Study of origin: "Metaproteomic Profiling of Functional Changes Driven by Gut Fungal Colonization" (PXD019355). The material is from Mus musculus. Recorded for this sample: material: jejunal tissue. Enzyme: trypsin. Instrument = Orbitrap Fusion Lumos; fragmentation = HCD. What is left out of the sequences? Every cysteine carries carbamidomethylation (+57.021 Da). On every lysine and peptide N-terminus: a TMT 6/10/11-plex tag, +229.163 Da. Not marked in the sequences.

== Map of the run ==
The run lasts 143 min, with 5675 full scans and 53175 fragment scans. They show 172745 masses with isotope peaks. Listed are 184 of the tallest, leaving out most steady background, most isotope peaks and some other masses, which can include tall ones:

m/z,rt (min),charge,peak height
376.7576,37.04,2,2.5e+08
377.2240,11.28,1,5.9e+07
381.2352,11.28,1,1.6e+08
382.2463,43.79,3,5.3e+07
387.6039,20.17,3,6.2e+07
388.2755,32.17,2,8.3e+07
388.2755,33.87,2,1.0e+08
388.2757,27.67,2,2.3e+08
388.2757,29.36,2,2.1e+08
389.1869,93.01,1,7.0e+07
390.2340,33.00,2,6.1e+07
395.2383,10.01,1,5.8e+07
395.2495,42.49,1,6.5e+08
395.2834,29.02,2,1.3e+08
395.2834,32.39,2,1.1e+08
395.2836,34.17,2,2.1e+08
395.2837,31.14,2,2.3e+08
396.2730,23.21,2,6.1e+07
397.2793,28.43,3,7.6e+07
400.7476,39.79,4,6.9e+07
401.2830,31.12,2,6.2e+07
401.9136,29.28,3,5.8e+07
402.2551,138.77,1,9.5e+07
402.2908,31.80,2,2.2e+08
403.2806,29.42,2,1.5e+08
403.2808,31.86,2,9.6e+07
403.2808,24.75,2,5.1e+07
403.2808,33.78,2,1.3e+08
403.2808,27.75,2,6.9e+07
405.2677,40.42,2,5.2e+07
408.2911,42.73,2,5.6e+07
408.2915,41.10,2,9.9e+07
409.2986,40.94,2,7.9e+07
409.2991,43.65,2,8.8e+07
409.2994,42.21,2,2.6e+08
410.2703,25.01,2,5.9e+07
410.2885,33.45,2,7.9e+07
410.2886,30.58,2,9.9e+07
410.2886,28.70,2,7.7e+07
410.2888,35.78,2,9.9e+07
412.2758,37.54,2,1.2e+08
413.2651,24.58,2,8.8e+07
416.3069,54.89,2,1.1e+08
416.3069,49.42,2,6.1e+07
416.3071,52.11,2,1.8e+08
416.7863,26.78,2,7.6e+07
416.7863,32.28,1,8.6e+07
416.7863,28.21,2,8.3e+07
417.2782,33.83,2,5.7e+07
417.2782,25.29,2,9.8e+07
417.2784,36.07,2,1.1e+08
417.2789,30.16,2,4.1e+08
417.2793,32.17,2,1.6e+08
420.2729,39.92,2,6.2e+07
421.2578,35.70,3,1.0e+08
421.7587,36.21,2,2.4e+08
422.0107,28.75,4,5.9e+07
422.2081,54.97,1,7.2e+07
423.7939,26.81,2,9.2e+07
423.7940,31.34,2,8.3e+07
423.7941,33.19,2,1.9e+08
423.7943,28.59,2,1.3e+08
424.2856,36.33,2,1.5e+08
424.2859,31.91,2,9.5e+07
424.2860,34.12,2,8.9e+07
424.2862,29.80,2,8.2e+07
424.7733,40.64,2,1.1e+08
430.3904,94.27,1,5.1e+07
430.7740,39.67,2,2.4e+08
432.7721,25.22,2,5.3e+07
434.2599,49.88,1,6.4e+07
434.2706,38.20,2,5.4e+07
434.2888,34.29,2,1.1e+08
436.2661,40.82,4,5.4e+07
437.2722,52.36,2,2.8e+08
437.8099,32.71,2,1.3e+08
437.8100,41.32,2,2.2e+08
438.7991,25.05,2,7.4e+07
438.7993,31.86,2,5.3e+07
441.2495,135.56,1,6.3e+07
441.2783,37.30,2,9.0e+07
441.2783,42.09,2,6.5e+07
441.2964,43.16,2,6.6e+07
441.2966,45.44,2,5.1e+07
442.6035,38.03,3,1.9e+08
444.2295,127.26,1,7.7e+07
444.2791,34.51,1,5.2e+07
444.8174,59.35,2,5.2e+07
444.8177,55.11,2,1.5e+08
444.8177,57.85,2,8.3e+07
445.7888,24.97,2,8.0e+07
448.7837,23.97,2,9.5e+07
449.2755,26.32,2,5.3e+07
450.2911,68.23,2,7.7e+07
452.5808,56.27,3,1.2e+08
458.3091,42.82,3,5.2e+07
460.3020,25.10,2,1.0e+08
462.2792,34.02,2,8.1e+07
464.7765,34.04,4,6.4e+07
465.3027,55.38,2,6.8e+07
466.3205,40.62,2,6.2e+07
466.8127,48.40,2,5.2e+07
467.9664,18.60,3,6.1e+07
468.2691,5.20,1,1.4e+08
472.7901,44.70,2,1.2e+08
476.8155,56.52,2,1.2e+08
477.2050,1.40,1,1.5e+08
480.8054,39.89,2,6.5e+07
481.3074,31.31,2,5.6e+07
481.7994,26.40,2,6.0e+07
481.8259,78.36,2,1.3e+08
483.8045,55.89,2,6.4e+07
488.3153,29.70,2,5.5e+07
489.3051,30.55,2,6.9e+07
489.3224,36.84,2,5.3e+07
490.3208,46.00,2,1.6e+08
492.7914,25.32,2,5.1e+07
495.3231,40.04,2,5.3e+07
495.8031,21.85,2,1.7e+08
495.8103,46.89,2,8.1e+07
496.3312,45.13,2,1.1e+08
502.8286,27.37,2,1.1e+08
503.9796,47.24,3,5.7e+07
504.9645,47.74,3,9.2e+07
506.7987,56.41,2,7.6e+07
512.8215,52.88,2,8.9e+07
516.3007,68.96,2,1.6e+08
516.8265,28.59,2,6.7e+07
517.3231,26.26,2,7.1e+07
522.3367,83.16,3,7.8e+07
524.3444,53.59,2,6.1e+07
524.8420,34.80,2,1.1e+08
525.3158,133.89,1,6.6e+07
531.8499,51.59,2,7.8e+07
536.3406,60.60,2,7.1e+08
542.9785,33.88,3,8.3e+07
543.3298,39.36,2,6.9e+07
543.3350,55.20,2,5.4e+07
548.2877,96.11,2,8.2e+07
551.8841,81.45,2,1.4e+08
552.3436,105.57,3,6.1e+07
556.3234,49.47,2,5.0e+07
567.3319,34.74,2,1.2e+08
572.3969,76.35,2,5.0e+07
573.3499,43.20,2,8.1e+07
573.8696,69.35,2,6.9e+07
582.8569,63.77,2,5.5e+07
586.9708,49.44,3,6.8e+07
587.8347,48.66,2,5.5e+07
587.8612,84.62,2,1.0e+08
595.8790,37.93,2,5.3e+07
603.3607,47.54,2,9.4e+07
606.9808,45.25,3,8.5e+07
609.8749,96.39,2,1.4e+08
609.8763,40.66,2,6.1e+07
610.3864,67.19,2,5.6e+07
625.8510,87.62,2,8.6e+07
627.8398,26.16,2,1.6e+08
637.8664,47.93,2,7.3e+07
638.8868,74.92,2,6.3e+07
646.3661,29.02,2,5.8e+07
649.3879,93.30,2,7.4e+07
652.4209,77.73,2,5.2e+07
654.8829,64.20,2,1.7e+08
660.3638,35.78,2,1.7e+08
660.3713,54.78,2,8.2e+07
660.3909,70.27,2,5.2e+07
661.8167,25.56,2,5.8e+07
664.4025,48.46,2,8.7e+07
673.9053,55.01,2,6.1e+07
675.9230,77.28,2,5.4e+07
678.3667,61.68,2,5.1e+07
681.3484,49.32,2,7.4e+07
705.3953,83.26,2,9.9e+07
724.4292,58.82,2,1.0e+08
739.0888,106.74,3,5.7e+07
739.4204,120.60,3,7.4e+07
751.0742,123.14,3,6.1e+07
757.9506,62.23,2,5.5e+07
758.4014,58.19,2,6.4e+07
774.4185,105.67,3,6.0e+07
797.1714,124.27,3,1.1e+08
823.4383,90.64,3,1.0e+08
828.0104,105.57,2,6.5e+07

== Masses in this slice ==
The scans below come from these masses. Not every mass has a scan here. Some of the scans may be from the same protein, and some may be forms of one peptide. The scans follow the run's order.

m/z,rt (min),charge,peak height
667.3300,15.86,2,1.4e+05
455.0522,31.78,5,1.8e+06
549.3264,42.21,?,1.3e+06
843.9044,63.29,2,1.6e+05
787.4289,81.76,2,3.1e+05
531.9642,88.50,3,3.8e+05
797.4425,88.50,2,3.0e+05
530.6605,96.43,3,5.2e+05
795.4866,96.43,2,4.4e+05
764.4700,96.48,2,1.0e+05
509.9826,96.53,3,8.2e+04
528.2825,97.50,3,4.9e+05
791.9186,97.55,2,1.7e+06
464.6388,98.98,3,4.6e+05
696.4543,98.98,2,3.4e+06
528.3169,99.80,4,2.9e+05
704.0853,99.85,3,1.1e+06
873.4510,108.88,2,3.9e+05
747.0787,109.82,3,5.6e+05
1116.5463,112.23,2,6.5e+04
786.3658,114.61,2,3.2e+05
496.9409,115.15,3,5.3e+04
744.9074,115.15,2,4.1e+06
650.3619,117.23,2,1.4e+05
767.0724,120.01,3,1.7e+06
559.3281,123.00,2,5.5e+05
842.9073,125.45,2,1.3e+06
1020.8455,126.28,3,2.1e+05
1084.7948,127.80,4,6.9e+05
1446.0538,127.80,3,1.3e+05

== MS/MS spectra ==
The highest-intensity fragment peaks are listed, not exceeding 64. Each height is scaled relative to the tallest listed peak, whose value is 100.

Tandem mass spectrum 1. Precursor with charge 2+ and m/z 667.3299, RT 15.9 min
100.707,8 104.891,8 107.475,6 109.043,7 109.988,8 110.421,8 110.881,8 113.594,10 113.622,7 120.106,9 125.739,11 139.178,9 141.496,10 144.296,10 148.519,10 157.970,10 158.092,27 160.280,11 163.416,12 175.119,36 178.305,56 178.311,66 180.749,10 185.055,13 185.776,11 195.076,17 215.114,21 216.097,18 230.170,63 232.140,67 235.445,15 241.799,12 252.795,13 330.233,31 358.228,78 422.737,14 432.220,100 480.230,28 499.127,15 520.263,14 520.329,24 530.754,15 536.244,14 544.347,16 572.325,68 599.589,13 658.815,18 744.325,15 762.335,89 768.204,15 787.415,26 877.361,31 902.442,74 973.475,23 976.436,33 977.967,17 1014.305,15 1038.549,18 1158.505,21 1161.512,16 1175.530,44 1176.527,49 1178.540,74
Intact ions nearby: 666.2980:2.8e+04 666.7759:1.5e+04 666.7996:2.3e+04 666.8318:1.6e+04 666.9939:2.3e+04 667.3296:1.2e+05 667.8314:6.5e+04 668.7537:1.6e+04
Interpretation: QVDNTDAEGR
Chance of being right: 99%
Assigned peaks: 158.092: y1-NH3, 175.119: y1, 215.114: y2-NH3, 216.097: int(NT), 230.170: tag ion, 232.140: y2, 330.233: a1, 358.228: b1, 432.220: y4, 572.325: b3, 658.815: prec-NH3^2+, 744.325: y7-H2O, 762.335: y7, 787.415: b5, 877.361: y8, 902.442: b6, 973.475: b7, 976.436: y9

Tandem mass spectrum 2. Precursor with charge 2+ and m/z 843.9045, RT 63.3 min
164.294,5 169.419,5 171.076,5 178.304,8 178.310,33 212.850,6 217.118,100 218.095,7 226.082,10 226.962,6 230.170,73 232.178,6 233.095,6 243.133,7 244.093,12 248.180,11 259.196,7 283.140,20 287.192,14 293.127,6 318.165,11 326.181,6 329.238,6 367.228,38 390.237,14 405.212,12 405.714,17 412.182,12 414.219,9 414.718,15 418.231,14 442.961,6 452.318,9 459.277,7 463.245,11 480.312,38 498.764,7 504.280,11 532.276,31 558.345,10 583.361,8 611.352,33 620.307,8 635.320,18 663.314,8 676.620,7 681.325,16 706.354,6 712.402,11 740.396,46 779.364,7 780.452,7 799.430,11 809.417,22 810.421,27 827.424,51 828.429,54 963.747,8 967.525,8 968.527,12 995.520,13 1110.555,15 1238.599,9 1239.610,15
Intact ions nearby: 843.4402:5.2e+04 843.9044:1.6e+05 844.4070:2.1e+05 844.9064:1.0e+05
Interpretation: HLMESPANEMTPT
Chance of being right: 99%
Assigned peaks: 217.118: y2, 230.170: tag ion, 283.140: int(PAN), 318.165: y3, 367.228: b1, 412.182: int(PANE), 452.318: a2, 480.312: b2, 583.361: a3, 611.352: b3, 712.402: a4, 740.396: b4, 799.430: a5, 809.417: b5-H2O, 827.424: b5, 828.429: b5 iso1, 967.525: a7, 995.520: b7, 1238.599: b9

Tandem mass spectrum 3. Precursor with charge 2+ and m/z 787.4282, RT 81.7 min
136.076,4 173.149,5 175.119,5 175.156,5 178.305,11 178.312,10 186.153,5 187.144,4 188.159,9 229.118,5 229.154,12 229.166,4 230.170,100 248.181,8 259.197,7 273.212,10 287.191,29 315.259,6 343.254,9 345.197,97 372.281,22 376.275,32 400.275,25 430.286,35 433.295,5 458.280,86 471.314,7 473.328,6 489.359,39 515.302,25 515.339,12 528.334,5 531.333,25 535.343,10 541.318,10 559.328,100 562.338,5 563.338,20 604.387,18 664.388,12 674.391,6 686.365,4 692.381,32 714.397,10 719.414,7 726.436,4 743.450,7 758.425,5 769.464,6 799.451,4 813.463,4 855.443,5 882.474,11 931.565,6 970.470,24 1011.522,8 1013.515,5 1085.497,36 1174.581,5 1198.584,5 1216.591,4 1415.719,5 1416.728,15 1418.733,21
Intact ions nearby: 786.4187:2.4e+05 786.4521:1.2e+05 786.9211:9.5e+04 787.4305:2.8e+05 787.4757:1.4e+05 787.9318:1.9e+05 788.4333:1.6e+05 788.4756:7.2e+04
Interpretation: GLYEYDDLK
Chance of being right: 99%
Assigned peaks: 136.076: imm(Y), 230.170: tag ion, 259.197: a1, 287.191: b1, 372.281: a2, 376.275: y1, 400.275: b2, 489.359: y2, 535.343: a3, 563.338: b3, 604.387: y3, 664.388: a4, 692.381: b4, 719.414: y4, 855.443: b5, 882.474: y5, 970.470: b6, 1011.522: y6, 1085.497: b7, 1174.581: y7, 1198.584: b8

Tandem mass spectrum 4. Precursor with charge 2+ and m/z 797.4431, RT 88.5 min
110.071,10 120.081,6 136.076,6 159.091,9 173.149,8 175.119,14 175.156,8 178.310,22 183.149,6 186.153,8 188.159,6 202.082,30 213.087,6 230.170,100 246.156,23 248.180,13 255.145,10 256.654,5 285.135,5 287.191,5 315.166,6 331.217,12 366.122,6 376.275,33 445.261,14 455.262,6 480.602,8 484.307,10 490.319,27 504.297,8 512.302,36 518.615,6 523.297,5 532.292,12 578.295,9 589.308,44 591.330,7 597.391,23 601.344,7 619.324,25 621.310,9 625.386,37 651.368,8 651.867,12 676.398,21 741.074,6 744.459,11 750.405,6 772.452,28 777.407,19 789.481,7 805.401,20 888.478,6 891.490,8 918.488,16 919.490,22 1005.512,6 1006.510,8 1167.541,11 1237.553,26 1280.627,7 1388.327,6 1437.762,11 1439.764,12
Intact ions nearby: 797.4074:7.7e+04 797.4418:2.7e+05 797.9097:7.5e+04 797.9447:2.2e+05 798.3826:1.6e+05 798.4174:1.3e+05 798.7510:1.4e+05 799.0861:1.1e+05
Interpretation: TNSSWLWNK
Chance of being right: 99%
Assigned peaks: 159.091: imm(W), 230.170: tag ion, 331.217: b1, 376.275: y1, 445.261: b2, 490.319: y2, 504.297: a3, 532.292: b3, 591.330: a4, 619.324: b4, 676.398: y3, 772.452: y4-NH3, 777.407: a5, 789.481: y4, 805.401: b5, 918.488: b6

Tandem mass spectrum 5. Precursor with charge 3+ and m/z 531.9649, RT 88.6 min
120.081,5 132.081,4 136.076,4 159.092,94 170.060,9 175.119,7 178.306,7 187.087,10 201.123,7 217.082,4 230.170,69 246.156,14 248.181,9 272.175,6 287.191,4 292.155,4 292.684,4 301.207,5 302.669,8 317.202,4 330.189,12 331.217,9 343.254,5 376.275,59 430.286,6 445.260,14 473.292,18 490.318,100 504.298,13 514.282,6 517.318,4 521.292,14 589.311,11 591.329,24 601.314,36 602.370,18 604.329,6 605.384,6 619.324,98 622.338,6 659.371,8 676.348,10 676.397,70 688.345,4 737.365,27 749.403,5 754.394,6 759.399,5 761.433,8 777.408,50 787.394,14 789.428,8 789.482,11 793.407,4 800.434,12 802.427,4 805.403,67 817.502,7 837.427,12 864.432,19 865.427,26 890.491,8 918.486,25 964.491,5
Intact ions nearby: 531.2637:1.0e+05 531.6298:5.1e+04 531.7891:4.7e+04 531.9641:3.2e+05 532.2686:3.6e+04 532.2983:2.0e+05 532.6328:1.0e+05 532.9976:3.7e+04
Same neutral mass as scan 4, at another charge and at about the same time. Shared peaks include that scan's b2, b4, b5, b6, y1, y2, y3 and y4.
Interpretation: TNSSWLWNK
Chance of being right: 99%
Assigned peaks: 159.092: imm(W), 230.170: tag ion, 330.189: y3-NH3^2+, 331.217: b1, 376.275: y1, 445.260: b2, 473.292: y2-NH3, 490.318: y2, 504.298: a3, 514.282: b3-H2O, 591.329: a4, 601.314: b4-H2O, 619.324: b4, 659.371: y3-NH3, 676.397: y3, 777.408: a5, 787.394: b5-H2O, 789.482: y4, 805.403: b5, 890.491: a6, 918.486: b6

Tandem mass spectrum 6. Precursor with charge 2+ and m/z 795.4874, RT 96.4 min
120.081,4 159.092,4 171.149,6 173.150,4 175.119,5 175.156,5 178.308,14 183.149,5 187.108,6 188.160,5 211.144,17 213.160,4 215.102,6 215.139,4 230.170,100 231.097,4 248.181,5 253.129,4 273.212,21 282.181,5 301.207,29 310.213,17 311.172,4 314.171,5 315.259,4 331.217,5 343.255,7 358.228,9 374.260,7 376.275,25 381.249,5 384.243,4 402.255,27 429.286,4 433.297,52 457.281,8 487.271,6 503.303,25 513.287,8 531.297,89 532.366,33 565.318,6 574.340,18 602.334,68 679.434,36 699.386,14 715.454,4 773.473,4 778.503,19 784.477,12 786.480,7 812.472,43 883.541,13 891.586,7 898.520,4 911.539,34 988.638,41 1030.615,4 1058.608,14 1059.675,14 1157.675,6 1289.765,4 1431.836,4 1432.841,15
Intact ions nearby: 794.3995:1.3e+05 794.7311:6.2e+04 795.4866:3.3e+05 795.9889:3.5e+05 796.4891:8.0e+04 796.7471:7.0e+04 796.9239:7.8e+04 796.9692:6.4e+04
Interpretation: ATEAPLVFVGK
Chance of being right: 99%
Assigned peaks: 120.081: imm(F), 183.149: int(PL-CO), 211.144: int(PL), 213.160: int(LV), 230.170: tag ion, 231.097: int(TE), 273.212: a1, 282.181: int(APL), 301.207: b1, 310.213: int(PLV), 374.260: a2, 376.275: y1, 381.249: int(APLV), 384.243: b2-H2O, 402.255: b2, 433.297: y2, 457.281: int(PLVF), 503.303: a3, 513.287: b3-H2O, 531.297: b3, 532.366: y3, 574.340: a4, 602.334: b4, 679.434: y4, 699.386: b5, 778.503: y5, 784.477: a6, 786.480: prec-H2O^2+, 812.472: b6, 883.541: a7, 891.586: y6, 911.539: b7, 988.638: y7, 1030.615: a8, 1058.608: b8, 1059.675: y8, 1157.675: b9, 1289.765: y10

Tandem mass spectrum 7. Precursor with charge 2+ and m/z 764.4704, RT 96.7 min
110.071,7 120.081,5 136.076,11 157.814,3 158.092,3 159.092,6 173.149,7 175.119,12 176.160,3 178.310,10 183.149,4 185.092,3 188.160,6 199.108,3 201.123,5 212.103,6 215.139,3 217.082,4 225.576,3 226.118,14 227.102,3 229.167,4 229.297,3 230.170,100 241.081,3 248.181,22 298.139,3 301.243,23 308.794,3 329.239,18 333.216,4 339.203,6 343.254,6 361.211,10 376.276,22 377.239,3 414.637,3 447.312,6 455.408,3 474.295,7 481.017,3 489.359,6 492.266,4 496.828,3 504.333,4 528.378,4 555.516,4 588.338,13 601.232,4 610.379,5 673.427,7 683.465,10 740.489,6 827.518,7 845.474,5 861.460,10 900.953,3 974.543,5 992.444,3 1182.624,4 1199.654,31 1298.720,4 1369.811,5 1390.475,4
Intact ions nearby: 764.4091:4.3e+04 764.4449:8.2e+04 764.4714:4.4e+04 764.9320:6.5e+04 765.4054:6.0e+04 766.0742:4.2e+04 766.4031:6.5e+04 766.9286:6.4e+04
Interpretation: MLNISGPPLK
Chance of being right: 99%
Assigned peaks: 230.170: tag ion, 333.216: a1, 361.211: b1, 376.276: y1, 474.295: b2, 489.359: y2, 588.338: b3, 683.465: y4, 740.489: y5, 827.518: y6, 845.474: b6

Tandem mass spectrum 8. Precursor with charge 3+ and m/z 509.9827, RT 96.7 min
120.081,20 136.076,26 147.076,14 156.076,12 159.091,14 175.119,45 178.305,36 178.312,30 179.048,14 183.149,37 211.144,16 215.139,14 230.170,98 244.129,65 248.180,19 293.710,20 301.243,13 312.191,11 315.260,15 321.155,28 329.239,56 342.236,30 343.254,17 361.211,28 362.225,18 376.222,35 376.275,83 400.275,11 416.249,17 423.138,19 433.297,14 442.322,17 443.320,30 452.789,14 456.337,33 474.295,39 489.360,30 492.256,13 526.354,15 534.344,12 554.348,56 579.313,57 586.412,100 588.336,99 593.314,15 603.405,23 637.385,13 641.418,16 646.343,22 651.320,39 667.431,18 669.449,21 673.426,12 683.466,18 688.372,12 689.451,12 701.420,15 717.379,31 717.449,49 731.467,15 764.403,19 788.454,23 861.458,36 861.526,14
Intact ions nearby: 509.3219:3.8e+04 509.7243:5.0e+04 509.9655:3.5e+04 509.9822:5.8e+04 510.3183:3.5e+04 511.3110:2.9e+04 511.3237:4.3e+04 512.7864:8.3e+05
Same neutral mass as scan 7, in a different charge state and at about the same time. The peaks in common include that scan's b1, b2, b3, y1, y2 and y4.
Interpretation: MLNISGPPLK
Chance of being right: 99%
Assigned peaks: 230.170: tag ion, 293.710: y3^2+, 342.236: y4^2+, 361.211: b1, 376.275: y1, 474.295: b2, 489.360: y2, 586.412: y3, 588.336: b3, 673.426: a4, 683.466: y4, 701.420: b4, 788.454: b5

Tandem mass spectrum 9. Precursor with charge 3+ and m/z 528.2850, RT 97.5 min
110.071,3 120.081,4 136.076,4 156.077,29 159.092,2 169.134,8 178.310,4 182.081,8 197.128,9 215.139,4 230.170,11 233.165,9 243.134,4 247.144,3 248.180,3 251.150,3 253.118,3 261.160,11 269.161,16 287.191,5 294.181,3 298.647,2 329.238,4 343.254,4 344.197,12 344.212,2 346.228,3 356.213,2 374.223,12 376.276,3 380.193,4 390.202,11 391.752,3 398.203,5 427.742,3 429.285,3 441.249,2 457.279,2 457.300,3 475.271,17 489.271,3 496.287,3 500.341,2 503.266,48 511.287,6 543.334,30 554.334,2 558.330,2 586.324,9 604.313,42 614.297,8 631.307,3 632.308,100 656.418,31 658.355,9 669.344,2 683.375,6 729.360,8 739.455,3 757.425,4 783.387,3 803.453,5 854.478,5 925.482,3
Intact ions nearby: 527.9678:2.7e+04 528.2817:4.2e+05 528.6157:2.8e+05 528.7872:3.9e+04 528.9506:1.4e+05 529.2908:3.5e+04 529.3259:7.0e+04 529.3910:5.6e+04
Interpretation: GSEEPPVFLEIH
Chance of being right: 90%
Assigned peaks: 110.071: imm(H), 120.081: imm(F), 156.077: y1, 169.134: int(PV-CO), 197.128: int(PV), 215.139: int(LE-CO), 230.170: tag ion, 233.165: int(FL-CO), 243.134: int(LE), 247.144: y4-H2O^2+, 251.150: y2-H2O, 261.160: int(FL), 269.161: y2, 287.191: b1, 294.181: int(PPV), 344.197: int(PVF), 346.228: a2, 356.213: b2-H2O, 374.223: b2, 380.193: y3-H2O, 390.202: int(FLE), 398.203: y3, 427.742: y7^2+, 441.249: int(PPVF), 457.279: int(PVFL), 475.271: a3, 489.271: int(VFLE), 503.266: b3, 511.287: y4, 554.334: int(PPVFL), 586.324: int(PVFLE), 604.313: a4, 614.297: b4-H2O, 632.308: b4, 658.355: y5, 683.375: int(PPVFLE), 729.360: b5, 757.425: y6, 854.478: y7, 925.482: b7

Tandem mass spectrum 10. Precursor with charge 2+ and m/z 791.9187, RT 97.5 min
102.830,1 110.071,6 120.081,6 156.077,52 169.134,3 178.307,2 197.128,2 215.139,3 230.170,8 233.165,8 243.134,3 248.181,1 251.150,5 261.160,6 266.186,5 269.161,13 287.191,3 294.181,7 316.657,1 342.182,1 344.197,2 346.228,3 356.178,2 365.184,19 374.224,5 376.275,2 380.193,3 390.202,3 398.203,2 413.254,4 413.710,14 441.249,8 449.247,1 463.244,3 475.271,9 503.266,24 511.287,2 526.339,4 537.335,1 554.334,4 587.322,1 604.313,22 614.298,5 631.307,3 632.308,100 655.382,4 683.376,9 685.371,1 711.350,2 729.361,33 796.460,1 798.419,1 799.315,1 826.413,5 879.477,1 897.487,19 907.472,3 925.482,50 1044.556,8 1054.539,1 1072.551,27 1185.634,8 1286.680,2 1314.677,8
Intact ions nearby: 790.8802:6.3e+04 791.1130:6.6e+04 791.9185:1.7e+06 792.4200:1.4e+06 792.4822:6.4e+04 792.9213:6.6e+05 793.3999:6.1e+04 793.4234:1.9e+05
Same neutral mass as scan 9, in a different charge state and at about the same time. Recurring here: that scan's b3, b4, b5, b7, y1, y2, y3 and y4.
Interpretation: GSEEPPVFLEIH
Chance of being right: 99%
Assigned peaks: 110.071: imm(H), 120.081: imm(F), 156.077: y1, 169.134: int(PV-CO), 197.128: int(PV), 215.139: int(LE-CO), 230.170: tag ion, 233.165: int(FL-CO), 243.134: int(LE), 251.150: y2-H2O, 261.160: int(FL), 269.161: y2, 287.191: b1, 294.181: int(PPV), 344.197: int(PVF), 346.228: a2, 374.224: b2, 380.193: y3-H2O, 390.202: int(FLE), 398.203: y3, 441.249: int(PPVF), 475.271: a3, 503.266: b3, 511.287: y4, 554.334: int(PPVFL), 604.313: a4, 614.298: b4-H2O, 632.308: b4, 683.376: int(PPVFLE), 711.350: b5-H2O, 729.361: b5, 798.419: a6, 826.413: b6, 897.487: a7, 907.472: b7-H2O, 925.482: b7, 1044.556: a8, 1054.539: b8-H2O, 1072.551: b8, 1185.634: b9, 1286.680: a10, 1314.677: b10

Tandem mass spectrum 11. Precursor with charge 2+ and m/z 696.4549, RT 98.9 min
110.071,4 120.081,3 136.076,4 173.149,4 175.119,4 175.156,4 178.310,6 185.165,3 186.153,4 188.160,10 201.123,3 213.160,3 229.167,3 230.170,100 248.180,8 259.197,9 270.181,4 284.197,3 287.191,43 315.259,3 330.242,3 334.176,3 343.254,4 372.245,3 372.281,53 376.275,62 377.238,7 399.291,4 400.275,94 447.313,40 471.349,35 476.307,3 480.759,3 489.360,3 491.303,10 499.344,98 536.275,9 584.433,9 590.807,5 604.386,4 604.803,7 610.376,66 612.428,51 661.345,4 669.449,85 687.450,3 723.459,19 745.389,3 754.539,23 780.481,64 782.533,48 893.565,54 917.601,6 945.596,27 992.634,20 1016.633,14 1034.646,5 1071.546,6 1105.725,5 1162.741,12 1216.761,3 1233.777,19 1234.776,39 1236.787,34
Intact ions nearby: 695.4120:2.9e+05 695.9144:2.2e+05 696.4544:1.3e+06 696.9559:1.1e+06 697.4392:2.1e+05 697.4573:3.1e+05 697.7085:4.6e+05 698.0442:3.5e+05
Interpretation: GLVLGIYAK
Chance of being right: 99%
Assigned peaks: 136.076: imm(Y), 185.165: int(LV-CO), 213.160: int(LV), 230.170: tag ion, 259.197: a1, 270.181: int(VLG), 284.197: int(LGI), 287.191: b1, 334.176: int(GIY), 372.281: a2, 376.275: y1, 400.275: b2, 447.313: y2, 471.349: a3, 499.344: b3, 584.433: a4, 610.376: y3, 612.428: b4, 669.449: b5, 687.450: prec-H2O^2+, 723.459: y4, 754.539: a6, 780.481: y5, 782.533: b6, 893.565: y6, 917.601: a7, 945.596: b7, 992.634: y7, 1016.633: b8, 1105.725: y8

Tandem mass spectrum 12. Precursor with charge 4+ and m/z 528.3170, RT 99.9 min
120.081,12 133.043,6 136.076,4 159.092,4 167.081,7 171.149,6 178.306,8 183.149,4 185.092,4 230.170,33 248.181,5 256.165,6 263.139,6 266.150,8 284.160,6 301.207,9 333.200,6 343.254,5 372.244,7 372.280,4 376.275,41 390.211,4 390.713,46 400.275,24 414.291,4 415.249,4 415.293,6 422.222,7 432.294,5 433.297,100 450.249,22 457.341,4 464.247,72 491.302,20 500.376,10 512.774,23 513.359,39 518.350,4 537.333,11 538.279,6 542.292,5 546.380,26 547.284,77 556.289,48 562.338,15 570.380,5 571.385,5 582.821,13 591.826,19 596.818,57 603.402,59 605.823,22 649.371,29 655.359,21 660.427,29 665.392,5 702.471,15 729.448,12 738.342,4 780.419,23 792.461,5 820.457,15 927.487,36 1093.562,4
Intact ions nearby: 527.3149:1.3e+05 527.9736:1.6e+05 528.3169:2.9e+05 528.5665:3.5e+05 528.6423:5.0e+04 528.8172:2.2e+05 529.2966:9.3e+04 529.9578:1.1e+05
Interpretation: GLHQDFPSVVVVGLGK
Chance of being right: 99%
Assigned peaks: 120.081: imm(F), 167.081: int(PS-H2O), 185.092: int(PS), 230.170: tag ion, 256.165: int(VVG), 266.150: int(PSV-H2O), 284.160: int(PSV), 333.200: b4^2+, 372.280: a2, 376.275: y1, 390.713: b5^2+, 400.275: b2, 433.297: y2, 464.247: b6^2+, 512.774: b7^2+, 537.333: b3, 546.380: y3, 547.284: b8-H2O^2+, 556.289: b8^2+, 596.818: b9-H2O^2+, 603.402: y4, 605.823: b9^2+, 655.359: b10^2+, 665.392: b4, 702.471: y5, 780.419: b5, 927.487: b6, 1093.562: b8-H2O

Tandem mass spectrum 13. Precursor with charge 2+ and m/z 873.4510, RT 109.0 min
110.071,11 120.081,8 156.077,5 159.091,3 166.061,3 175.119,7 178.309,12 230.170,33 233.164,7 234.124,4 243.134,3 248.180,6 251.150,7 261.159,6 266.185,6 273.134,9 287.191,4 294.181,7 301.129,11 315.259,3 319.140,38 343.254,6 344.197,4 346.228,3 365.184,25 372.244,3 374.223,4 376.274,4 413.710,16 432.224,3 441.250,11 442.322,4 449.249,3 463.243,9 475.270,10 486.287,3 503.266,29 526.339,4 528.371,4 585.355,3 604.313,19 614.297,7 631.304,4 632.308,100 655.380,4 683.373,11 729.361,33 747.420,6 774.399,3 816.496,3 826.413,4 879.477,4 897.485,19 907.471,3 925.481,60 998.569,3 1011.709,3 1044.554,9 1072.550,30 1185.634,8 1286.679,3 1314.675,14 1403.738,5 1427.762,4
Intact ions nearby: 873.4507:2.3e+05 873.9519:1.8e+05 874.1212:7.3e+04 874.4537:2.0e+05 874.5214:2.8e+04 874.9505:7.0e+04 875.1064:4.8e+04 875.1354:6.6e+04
Relative to scan 9, the neutral mass is about 163.05 Da heavier. Shared peaks include that scan's b1, b2, b3, b4, b5 and b7. Shifted by that mass: scan 9's y1 to 319.140 (y2 here), y2 to 432.224 (y3 here).
Interpretation: GSEEPPVFLEIHY
Chance of being right: 99%
Assigned peaks: 110.071: imm(H), 120.081: imm(F), 230.170: tag ion, 233.164: int(FL-CO), 243.134: int(LE), 251.150: int(IH), 261.159: int(FL), 287.191: b1, 294.181: int(PPV), 301.129: y2-H2O, 319.140: y2, 344.197: int(PVF), 346.228: a2, 374.223: b2, 432.224: y3, 441.250: int(PPVF), 475.270: a3, 503.266: b3, 604.313: a4, 614.297: b4-H2O, 632.308: b4, 683.373: int(PPVFLE), 729.361: b5, 826.413: b6, 897.485: a7, 907.471: b7-H2O, 925.481: b7, 1044.554: a8, 1072.550: b8, 1185.634: b9, 1286.679: a10, 1314.675: b10, 1427.762: b11

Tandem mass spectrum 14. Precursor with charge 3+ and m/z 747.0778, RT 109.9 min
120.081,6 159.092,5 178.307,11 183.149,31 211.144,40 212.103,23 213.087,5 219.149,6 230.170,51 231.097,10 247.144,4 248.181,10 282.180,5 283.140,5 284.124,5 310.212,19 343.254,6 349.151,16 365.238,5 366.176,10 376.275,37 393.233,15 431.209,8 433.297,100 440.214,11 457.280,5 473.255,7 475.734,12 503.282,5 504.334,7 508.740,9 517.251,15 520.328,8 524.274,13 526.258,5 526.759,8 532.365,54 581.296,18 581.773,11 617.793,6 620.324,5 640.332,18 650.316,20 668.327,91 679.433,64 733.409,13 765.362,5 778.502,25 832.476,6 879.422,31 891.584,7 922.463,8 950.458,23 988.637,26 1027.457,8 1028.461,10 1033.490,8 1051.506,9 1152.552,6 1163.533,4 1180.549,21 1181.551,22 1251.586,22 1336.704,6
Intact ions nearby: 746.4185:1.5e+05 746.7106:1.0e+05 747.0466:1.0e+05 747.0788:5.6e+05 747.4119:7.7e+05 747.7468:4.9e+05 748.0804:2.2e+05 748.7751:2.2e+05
Relative to scan 6, the neutral mass is about 649.25 Da heavier. Shared peaks include scan 6's y1, y2, y3, y4, y5, y6 and y7. Moved by the same mass: scan 6's b1 to 950.458 (b7 here), b2 to 1051.506 (b8 here), b3 to 1180.549 (b9 here), b4 to 1251.586 (b10 here).
Interpretation: YMGSPNATEAPLVFVGK
Chance of being right: 99%
Assigned peaks: 120.081: imm(F), 183.149: int(PL-CO), 211.144: int(PL), 212.103: int(PN), 213.087: int(TE-H2O), 219.149: int(VF-CO), 230.170: tag ion, 231.097: int(TE), 247.144: int(VF), 282.180: int(APL), 283.140: int(PNA), 310.212: int(PLV), 365.238: a1, 376.275: y1, 393.233: b1, 433.297: y2, 457.280: int(PLVF), 524.274: b2, 532.365: y3, 581.296: b3, 640.332: a4, 650.316: b4-H2O, 668.327: b4, 679.433: y4, 778.502: y5, 879.422: b6, 891.584: y6, 922.463: a7, 950.458: b7, 988.637: y7, 1033.490: b8-H2O, 1051.506: b8, 1152.552: a9, 1180.549: b9, 1181.551: b9 iso1, 1251.586: b10

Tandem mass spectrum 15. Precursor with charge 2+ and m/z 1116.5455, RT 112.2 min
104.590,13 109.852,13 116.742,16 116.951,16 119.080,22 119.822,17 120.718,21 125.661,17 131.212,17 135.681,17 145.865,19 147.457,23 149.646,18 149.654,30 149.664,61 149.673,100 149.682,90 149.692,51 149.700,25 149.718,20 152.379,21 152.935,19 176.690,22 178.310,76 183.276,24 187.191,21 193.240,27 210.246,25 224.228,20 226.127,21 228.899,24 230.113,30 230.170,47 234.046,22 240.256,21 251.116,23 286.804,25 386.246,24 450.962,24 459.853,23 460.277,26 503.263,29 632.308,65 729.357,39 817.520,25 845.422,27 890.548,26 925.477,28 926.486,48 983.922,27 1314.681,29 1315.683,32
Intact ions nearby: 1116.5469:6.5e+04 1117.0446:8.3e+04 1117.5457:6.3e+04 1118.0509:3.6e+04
Against scan 13, this peptide measures about 486.19 Da heavier. Recurring here: scan 13's b3, b4, b5, b7 and b10.
Interpretation: GSEEPPVFLEIHYMGSPN
Chance of being right: 70%
Assigned peaks: 230.113: y2, 230.170: tag ion, 503.263: b3, 632.308: b4, 729.357: b5, 925.477: b7, 1314.681: b10, 1315.683: b10 iso1

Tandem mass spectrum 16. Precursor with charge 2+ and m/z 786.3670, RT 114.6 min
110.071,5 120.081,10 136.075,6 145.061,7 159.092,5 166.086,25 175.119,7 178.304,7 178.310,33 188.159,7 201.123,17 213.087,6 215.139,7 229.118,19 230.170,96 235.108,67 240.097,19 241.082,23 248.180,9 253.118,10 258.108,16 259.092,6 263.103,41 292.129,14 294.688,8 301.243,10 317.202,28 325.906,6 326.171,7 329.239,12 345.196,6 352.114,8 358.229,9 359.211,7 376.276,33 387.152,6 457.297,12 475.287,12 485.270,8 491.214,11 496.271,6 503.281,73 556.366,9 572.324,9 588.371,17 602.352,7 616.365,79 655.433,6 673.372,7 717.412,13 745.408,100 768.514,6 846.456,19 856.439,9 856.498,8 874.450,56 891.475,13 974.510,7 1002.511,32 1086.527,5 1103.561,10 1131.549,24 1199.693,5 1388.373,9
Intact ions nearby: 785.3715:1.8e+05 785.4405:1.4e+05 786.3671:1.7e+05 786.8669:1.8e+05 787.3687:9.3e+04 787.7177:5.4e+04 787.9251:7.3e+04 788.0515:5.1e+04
Interpretation: SWIEEQEMGSF
Chance of being right: 99%
Assigned peaks: 120.081: imm(F), 145.061: int(GS), 159.092: imm(W), 166.086: y1, 230.170: tag ion, 235.108: y2-H2O, 240.097: int(EQ-H2O), 241.082: int(EE-H2O), 253.118: y2, 258.108: int(EQ), 259.092: int(EE), 292.129: y3-H2O, 317.202: b1, 387.152: int(EEQ), 475.287: a2, 485.270: b2-H2O, 503.281: b2, 588.371: a3, 616.365: b3, 717.412: a4, 745.408: b4, 846.456: a5, 856.439: b5-H2O, 874.450: b5, 974.510: a6, 1002.511: b6, 1103.561: a7, 1131.549: b7

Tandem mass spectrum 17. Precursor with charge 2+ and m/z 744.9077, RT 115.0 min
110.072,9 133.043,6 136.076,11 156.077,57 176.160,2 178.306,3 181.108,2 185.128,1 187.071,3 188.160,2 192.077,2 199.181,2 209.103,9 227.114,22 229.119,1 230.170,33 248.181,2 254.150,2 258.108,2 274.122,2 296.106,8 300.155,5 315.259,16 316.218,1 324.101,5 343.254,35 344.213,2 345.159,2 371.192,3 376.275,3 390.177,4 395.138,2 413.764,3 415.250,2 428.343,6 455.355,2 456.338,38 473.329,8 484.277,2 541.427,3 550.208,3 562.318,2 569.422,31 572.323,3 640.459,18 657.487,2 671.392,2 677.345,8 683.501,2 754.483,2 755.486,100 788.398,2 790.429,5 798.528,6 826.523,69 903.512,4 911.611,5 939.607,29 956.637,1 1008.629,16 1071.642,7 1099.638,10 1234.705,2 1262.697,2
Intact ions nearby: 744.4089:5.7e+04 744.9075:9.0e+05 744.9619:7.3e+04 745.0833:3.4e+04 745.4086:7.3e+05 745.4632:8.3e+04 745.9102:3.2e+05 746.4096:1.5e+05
Interpretation: LILADALCYAH
Chance of being right: 99%
Assigned peaks: 110.072: imm(H), 133.043: imm(C(cam)), 136.076: imm(Y), 156.077: y1, 185.128: int(LA), 187.071: int(AD), 209.103: y2-H2O, 227.114: y2, 230.170: tag ion, 258.108: int(ADA), 274.122: int(LC), 296.106: int(CY-CO), 300.155: int(LAD), 315.259: a1, 324.101: int(CY), 343.254: b1, 345.159: int(ALC), 371.192: int(LADA), 390.177: y3, 395.138: int(CYA), 428.343: a2, 456.338: b2, 541.427: a3, 550.208: y4, 569.422: b3, 640.459: b4, 755.486: b5, 798.528: a6, 826.523: b6, 911.611: a7, 939.607: b7, 1071.642: a8, 1099.638: b8, 1234.705: a9, 1262.697: b9

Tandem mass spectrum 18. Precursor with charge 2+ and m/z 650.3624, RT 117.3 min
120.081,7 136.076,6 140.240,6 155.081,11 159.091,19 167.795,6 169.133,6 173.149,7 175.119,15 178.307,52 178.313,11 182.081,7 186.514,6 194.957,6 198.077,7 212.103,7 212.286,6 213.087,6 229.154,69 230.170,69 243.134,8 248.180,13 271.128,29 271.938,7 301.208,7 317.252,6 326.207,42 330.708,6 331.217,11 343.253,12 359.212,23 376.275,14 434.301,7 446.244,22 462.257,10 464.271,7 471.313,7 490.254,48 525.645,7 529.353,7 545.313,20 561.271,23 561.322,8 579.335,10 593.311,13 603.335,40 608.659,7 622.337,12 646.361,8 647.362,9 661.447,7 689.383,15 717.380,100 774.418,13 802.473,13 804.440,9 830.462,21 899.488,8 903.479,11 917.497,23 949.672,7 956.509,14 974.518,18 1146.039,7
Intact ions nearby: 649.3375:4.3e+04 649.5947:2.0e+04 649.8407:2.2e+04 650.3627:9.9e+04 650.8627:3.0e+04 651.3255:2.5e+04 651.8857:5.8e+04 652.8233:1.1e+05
Interpretation: EMLNISGPPL
Chance of being right: 99%
Assigned peaks: 155.081: int(GP), 229.154: y2, 230.170: tag ion, 326.207: y3, 331.217: a1, 359.212: b1, 462.257: a2, 490.254: b2, 603.335: b3, 689.383: a4, 717.380: b4, 802.473: a5, 830.462: b5, 899.488: b6-H2O, 917.497: b6, 956.509: b7-H2O, 974.518: b7

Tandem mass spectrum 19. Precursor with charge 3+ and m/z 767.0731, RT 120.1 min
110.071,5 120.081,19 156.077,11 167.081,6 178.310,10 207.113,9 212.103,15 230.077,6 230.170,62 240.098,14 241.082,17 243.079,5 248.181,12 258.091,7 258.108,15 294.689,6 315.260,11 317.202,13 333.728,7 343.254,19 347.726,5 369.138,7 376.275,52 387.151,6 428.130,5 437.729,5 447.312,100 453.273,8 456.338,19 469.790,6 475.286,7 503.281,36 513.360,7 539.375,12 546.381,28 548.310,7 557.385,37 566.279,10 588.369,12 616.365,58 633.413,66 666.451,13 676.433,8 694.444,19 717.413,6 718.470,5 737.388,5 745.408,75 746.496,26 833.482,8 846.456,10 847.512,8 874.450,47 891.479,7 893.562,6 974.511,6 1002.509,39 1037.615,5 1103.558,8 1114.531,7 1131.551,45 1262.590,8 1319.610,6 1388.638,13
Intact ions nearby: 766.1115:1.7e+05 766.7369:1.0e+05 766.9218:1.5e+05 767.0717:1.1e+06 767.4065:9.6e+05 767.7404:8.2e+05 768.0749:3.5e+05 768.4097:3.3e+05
Compared with scan 16, this peptide measures about 727.48 Da heavier. Shared peaks include scan 16's b1, b2, b3, b4, b5, b6 and b7. Shifted by that mass: scan 16's y1 to 893.562 (y6 here).
Interpretation: SWIEEQEMGSFLSVAK
Chance of being right: 99%
Assigned peaks: 120.081: imm(F), 230.170: tag ion, 240.098: int(EQ-H2O), 258.108: int(EQ), 317.202: b1, 369.138: int(EEQ-H2O), 376.275: y1, 387.151: int(EEQ), 447.312: y2, 475.286: a2, 503.281: b2, 546.381: y3, 588.369: a3, 616.365: b3, 633.413: y4, 717.413: a4, 745.408: b4, 746.496: y5, 846.456: a5, 874.450: b5, 893.562: y6, 974.511: a6, 1002.509: b6, 1037.615: y8, 1103.558: a7, 1114.531: b7-NH3, 1131.551: b7, 1262.590: b8, 1319.610: b9, 1388.638: b10-H2O

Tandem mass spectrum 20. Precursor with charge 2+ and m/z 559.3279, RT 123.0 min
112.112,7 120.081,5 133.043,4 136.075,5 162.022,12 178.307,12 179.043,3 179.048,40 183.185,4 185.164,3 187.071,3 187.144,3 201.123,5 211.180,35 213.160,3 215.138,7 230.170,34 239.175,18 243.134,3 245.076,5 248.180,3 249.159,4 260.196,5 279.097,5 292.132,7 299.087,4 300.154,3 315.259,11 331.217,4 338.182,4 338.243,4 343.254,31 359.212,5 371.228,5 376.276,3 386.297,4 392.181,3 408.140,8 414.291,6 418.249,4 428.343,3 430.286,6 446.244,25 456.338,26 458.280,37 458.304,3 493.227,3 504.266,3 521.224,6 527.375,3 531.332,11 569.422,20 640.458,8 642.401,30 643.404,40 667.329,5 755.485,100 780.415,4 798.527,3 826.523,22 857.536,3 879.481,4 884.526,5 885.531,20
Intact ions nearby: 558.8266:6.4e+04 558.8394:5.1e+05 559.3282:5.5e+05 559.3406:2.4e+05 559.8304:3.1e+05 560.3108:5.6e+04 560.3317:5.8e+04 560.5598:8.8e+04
Compared with scan 17, this peptide measures about 371.16 Da lighter. Shared peaks include that scan's b1, b2, b3, b4, b5 and b6. Shifted by that mass: that scan's y4 to 179.048 (y1 here).
Interpretation: LILADALC
Chance of being right: 99%
Assigned peaks: 133.043: imm(C(cam)), 179.048: y1, 230.170: tag ion, 292.132: y2, 300.154: int(LAD), 315.259: a1, 343.254: b1, 428.343: a2, 456.338: b2, 569.422: b3, 640.458: b4, 755.485: b5, 798.527: a6, 826.523: b6

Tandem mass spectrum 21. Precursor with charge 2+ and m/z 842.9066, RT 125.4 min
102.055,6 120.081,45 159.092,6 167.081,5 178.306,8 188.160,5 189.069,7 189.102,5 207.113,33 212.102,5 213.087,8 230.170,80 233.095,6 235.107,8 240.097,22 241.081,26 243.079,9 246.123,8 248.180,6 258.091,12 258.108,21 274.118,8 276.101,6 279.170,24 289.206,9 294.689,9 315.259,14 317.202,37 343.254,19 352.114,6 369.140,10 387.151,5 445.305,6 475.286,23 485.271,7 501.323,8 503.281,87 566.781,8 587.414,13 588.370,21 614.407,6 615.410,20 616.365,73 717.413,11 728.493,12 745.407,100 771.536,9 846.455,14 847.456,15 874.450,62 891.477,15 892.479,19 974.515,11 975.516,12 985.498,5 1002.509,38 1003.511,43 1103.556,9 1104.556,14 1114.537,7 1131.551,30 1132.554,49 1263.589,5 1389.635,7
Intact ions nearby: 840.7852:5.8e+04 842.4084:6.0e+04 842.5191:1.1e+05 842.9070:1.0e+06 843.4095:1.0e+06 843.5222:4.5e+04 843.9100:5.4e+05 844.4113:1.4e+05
Relative to scan 16, this peptide measures about 113.08 Da heavier. Shared peaks include that scan's b1, b2, b3, b4, b5, b6 and b7. Shifted by that mass: that scan's y1 to 279.170 (y2 here).
Interpretation: SWIEEQEMGSFL
Chance of being right: 99%
Assigned peaks: 102.055: imm(E), 120.081: imm(F), 159.092: imm(W), 189.069: int(MG), 207.113: int(SF-CO), 230.170: tag ion, 235.107: int(SF), 240.097: int(EQ-H2O), 258.091: int(MGS-H2O), 258.108: int(EQ), 276.101: int(MGS), 279.170: y2, 289.206: a1, 317.202: b1, 369.140: int(EEQ-H2O), 387.151: int(EEQ), 475.286: a2, 485.271: b2-H2O, 503.281: b2, 588.370: a3, 616.365: b3, 717.413: a4, 745.407: b4, 846.455: a5, 847.456: a5 iso1, 874.450: b5, 974.515: a6, 975.516: a6 iso1, 1002.509: b6, 1003.511: b6 iso1, 1103.556: a7, 1131.551: b7

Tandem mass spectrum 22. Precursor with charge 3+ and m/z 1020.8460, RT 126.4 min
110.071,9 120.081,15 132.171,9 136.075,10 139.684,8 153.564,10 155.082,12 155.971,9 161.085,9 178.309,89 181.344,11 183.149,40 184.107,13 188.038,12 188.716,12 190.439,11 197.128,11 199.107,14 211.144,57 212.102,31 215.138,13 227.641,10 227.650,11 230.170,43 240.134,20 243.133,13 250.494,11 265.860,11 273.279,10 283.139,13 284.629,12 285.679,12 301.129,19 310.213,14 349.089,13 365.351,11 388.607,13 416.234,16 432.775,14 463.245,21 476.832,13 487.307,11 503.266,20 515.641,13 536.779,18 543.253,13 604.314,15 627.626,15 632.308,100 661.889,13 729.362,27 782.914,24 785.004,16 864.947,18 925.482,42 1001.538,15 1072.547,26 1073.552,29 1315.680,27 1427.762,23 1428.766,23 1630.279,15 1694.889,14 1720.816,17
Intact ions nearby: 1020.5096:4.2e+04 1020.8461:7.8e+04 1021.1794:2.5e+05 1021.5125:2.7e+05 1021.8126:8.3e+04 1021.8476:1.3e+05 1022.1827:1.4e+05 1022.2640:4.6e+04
Against scan 13, this peptide measures about 1314.63 Da heavier. The peaks in common include scan 13's b3, b4, b5, b7, b8 and b11.
Interpretation: GSEEPPVFLEIHYMGSPNATEAPLVF
Chance of being right: 90%
Assigned peaks: 110.071: imm(H), 120.081: imm(F), 136.075: imm(Y), 230.170: tag ion, 283.139: int(PNA), 310.213: int(PLV), 503.266: b3, 543.253: int(EIHY), 604.314: a4, 632.308: b4, 729.362: b5, 782.914: b12^2+, 925.482: b7, 1072.547: b8, 1073.552: b8 iso1, 1427.762: b11, 1428.766: b11 iso1

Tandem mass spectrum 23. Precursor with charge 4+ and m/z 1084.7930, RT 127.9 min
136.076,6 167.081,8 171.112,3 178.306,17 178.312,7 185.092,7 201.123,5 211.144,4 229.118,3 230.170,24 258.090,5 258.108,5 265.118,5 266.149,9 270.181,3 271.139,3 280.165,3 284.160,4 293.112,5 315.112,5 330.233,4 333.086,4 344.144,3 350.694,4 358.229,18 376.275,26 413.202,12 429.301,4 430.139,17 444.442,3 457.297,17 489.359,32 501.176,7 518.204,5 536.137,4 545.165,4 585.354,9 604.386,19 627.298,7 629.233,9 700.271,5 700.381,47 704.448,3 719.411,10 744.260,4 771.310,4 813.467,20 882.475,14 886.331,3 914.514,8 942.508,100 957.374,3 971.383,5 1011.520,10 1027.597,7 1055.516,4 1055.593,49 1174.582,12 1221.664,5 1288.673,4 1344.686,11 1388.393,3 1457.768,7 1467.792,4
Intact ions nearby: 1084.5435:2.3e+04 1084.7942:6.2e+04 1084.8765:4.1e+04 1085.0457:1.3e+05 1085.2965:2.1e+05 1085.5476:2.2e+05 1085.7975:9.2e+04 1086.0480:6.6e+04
Compared with scan 3, this peptide measures about 2762.30 Da heavier. The peaks in common include scan 3's y1, y2, y3, y4, y5, y6 and y7.
Interpretation: QVQDLELPSVEVDPCGDAQAAAEGAVLGLYEYDDLK
Chance of being right: 90%
Assigned peaks: 136.076: imm(Y), 167.081: int(PS-H2O), 171.112: int(AV), 185.092: int(PS), 201.123: int(DL-CO), 211.144: int(LP), 229.118: int(DL), 230.170: tag ion, 258.090: int(PC), 258.108: int(AEG), 265.118: int(YE-CO), 266.149: int(PSV-H2O), 270.181: int(VLG), 271.139: int(AQA), 284.160: int(PSV), 293.112: int(YE), 315.112: int(PCG), 330.233: a1, 333.086: int(CGD), 344.144: int(EVD), 358.229: b1, 376.275: y1, 413.202: int(PSVE), 429.301: a2, 430.139: int(DPCG), 457.297: b2, 489.359: y2, 501.176: int(PCGDA), 585.354: b3, 604.386: y3, 627.298: int(PSVEVD), 629.233: int(PCGDAQ), 700.381: b4, 719.411: y4, 813.467: b5, 882.475: y5, 914.514: a6, 942.508: b6, 1011.520: y6, 1027.597: a7, 1055.593: b7, 1174.582: y7, 1221.664: b9-H2O, 1344.686: y9, 1457.768: y10, 1467.792: b11

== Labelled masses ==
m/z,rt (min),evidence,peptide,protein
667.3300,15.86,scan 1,QVDNTDAEGR,Lap3
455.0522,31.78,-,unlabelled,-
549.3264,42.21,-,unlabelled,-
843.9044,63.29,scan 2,HLMESPANEMTPT,Lap3
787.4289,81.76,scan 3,GLYEYDDLK,Lap3
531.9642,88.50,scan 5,TNSSWLWNK,Lap3
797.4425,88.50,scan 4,TNSSWLWNK,Lap3
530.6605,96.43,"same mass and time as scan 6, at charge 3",ATEAPLVFVGK,Lap3
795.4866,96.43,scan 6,ATEAPLVFVGK,Lap3
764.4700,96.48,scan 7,MLNISGPPLK,Lap3
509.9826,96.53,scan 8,MLNISGPPLK,Lap3
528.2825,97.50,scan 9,GSEEPPVFLEIH,Lap3
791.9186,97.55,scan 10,GSEEPPVFLEIH,Lap3
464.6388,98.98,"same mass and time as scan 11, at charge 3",GLVLGIYAK,Lap3
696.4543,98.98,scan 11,GLVLGIYAK,Lap3
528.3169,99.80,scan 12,GLHQDFPSVVVVGLGK,Lap3
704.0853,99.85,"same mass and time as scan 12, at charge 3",GLHQDFPSVVVVGLGK,Lap3
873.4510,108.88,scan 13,GSEEPPVFLEIHY,Lap3
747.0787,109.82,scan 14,YMGSPNATEAPLVFVGK,Lap3
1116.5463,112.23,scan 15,GSEEPPVFLEIHYMGSPN (uncertain),"Lap3, if the peptide is right"
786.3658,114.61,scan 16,SWIEEQEMGSF,Lap3
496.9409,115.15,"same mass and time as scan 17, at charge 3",LILADALCYAH,Lap3
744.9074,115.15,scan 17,LILADALCYAH,Lap3
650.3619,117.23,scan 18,EMLNISGPPL,Lap3
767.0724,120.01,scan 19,SWIEEQEMGSFLSVAK,Lap3
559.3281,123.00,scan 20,LILADALC,Lap3
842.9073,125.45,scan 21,SWIEEQEMGSFL,Lap3
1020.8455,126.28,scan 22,GSEEPPVFLEIHYMGSPNATEAPLVF,Lap3
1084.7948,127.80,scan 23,QVQDLELPSVEVDPCGDAQAAAEGAVLGLYEYDDLK,Lap3
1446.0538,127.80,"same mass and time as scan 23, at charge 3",QVQDLELPSVEVDPCGDAQAAAEGAVLGLYEYDDLK,Lap3

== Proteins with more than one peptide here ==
- Scans 1, 2, 3, 4, 5, 6, 7, 8, 9, 10, 11, 12, 13, 14, 16, 17, 18, 19, 20, 21, 22 and 23: 19 peptides of Cytosol aminopeptidase (Lap3, Q9CPY7). These scans cover residues 35-43, 69-79, 88-103, 131-166, 201-213, 238-282, 359-379 and 409-417 of its 519 residues. Scan 15 may belong here too.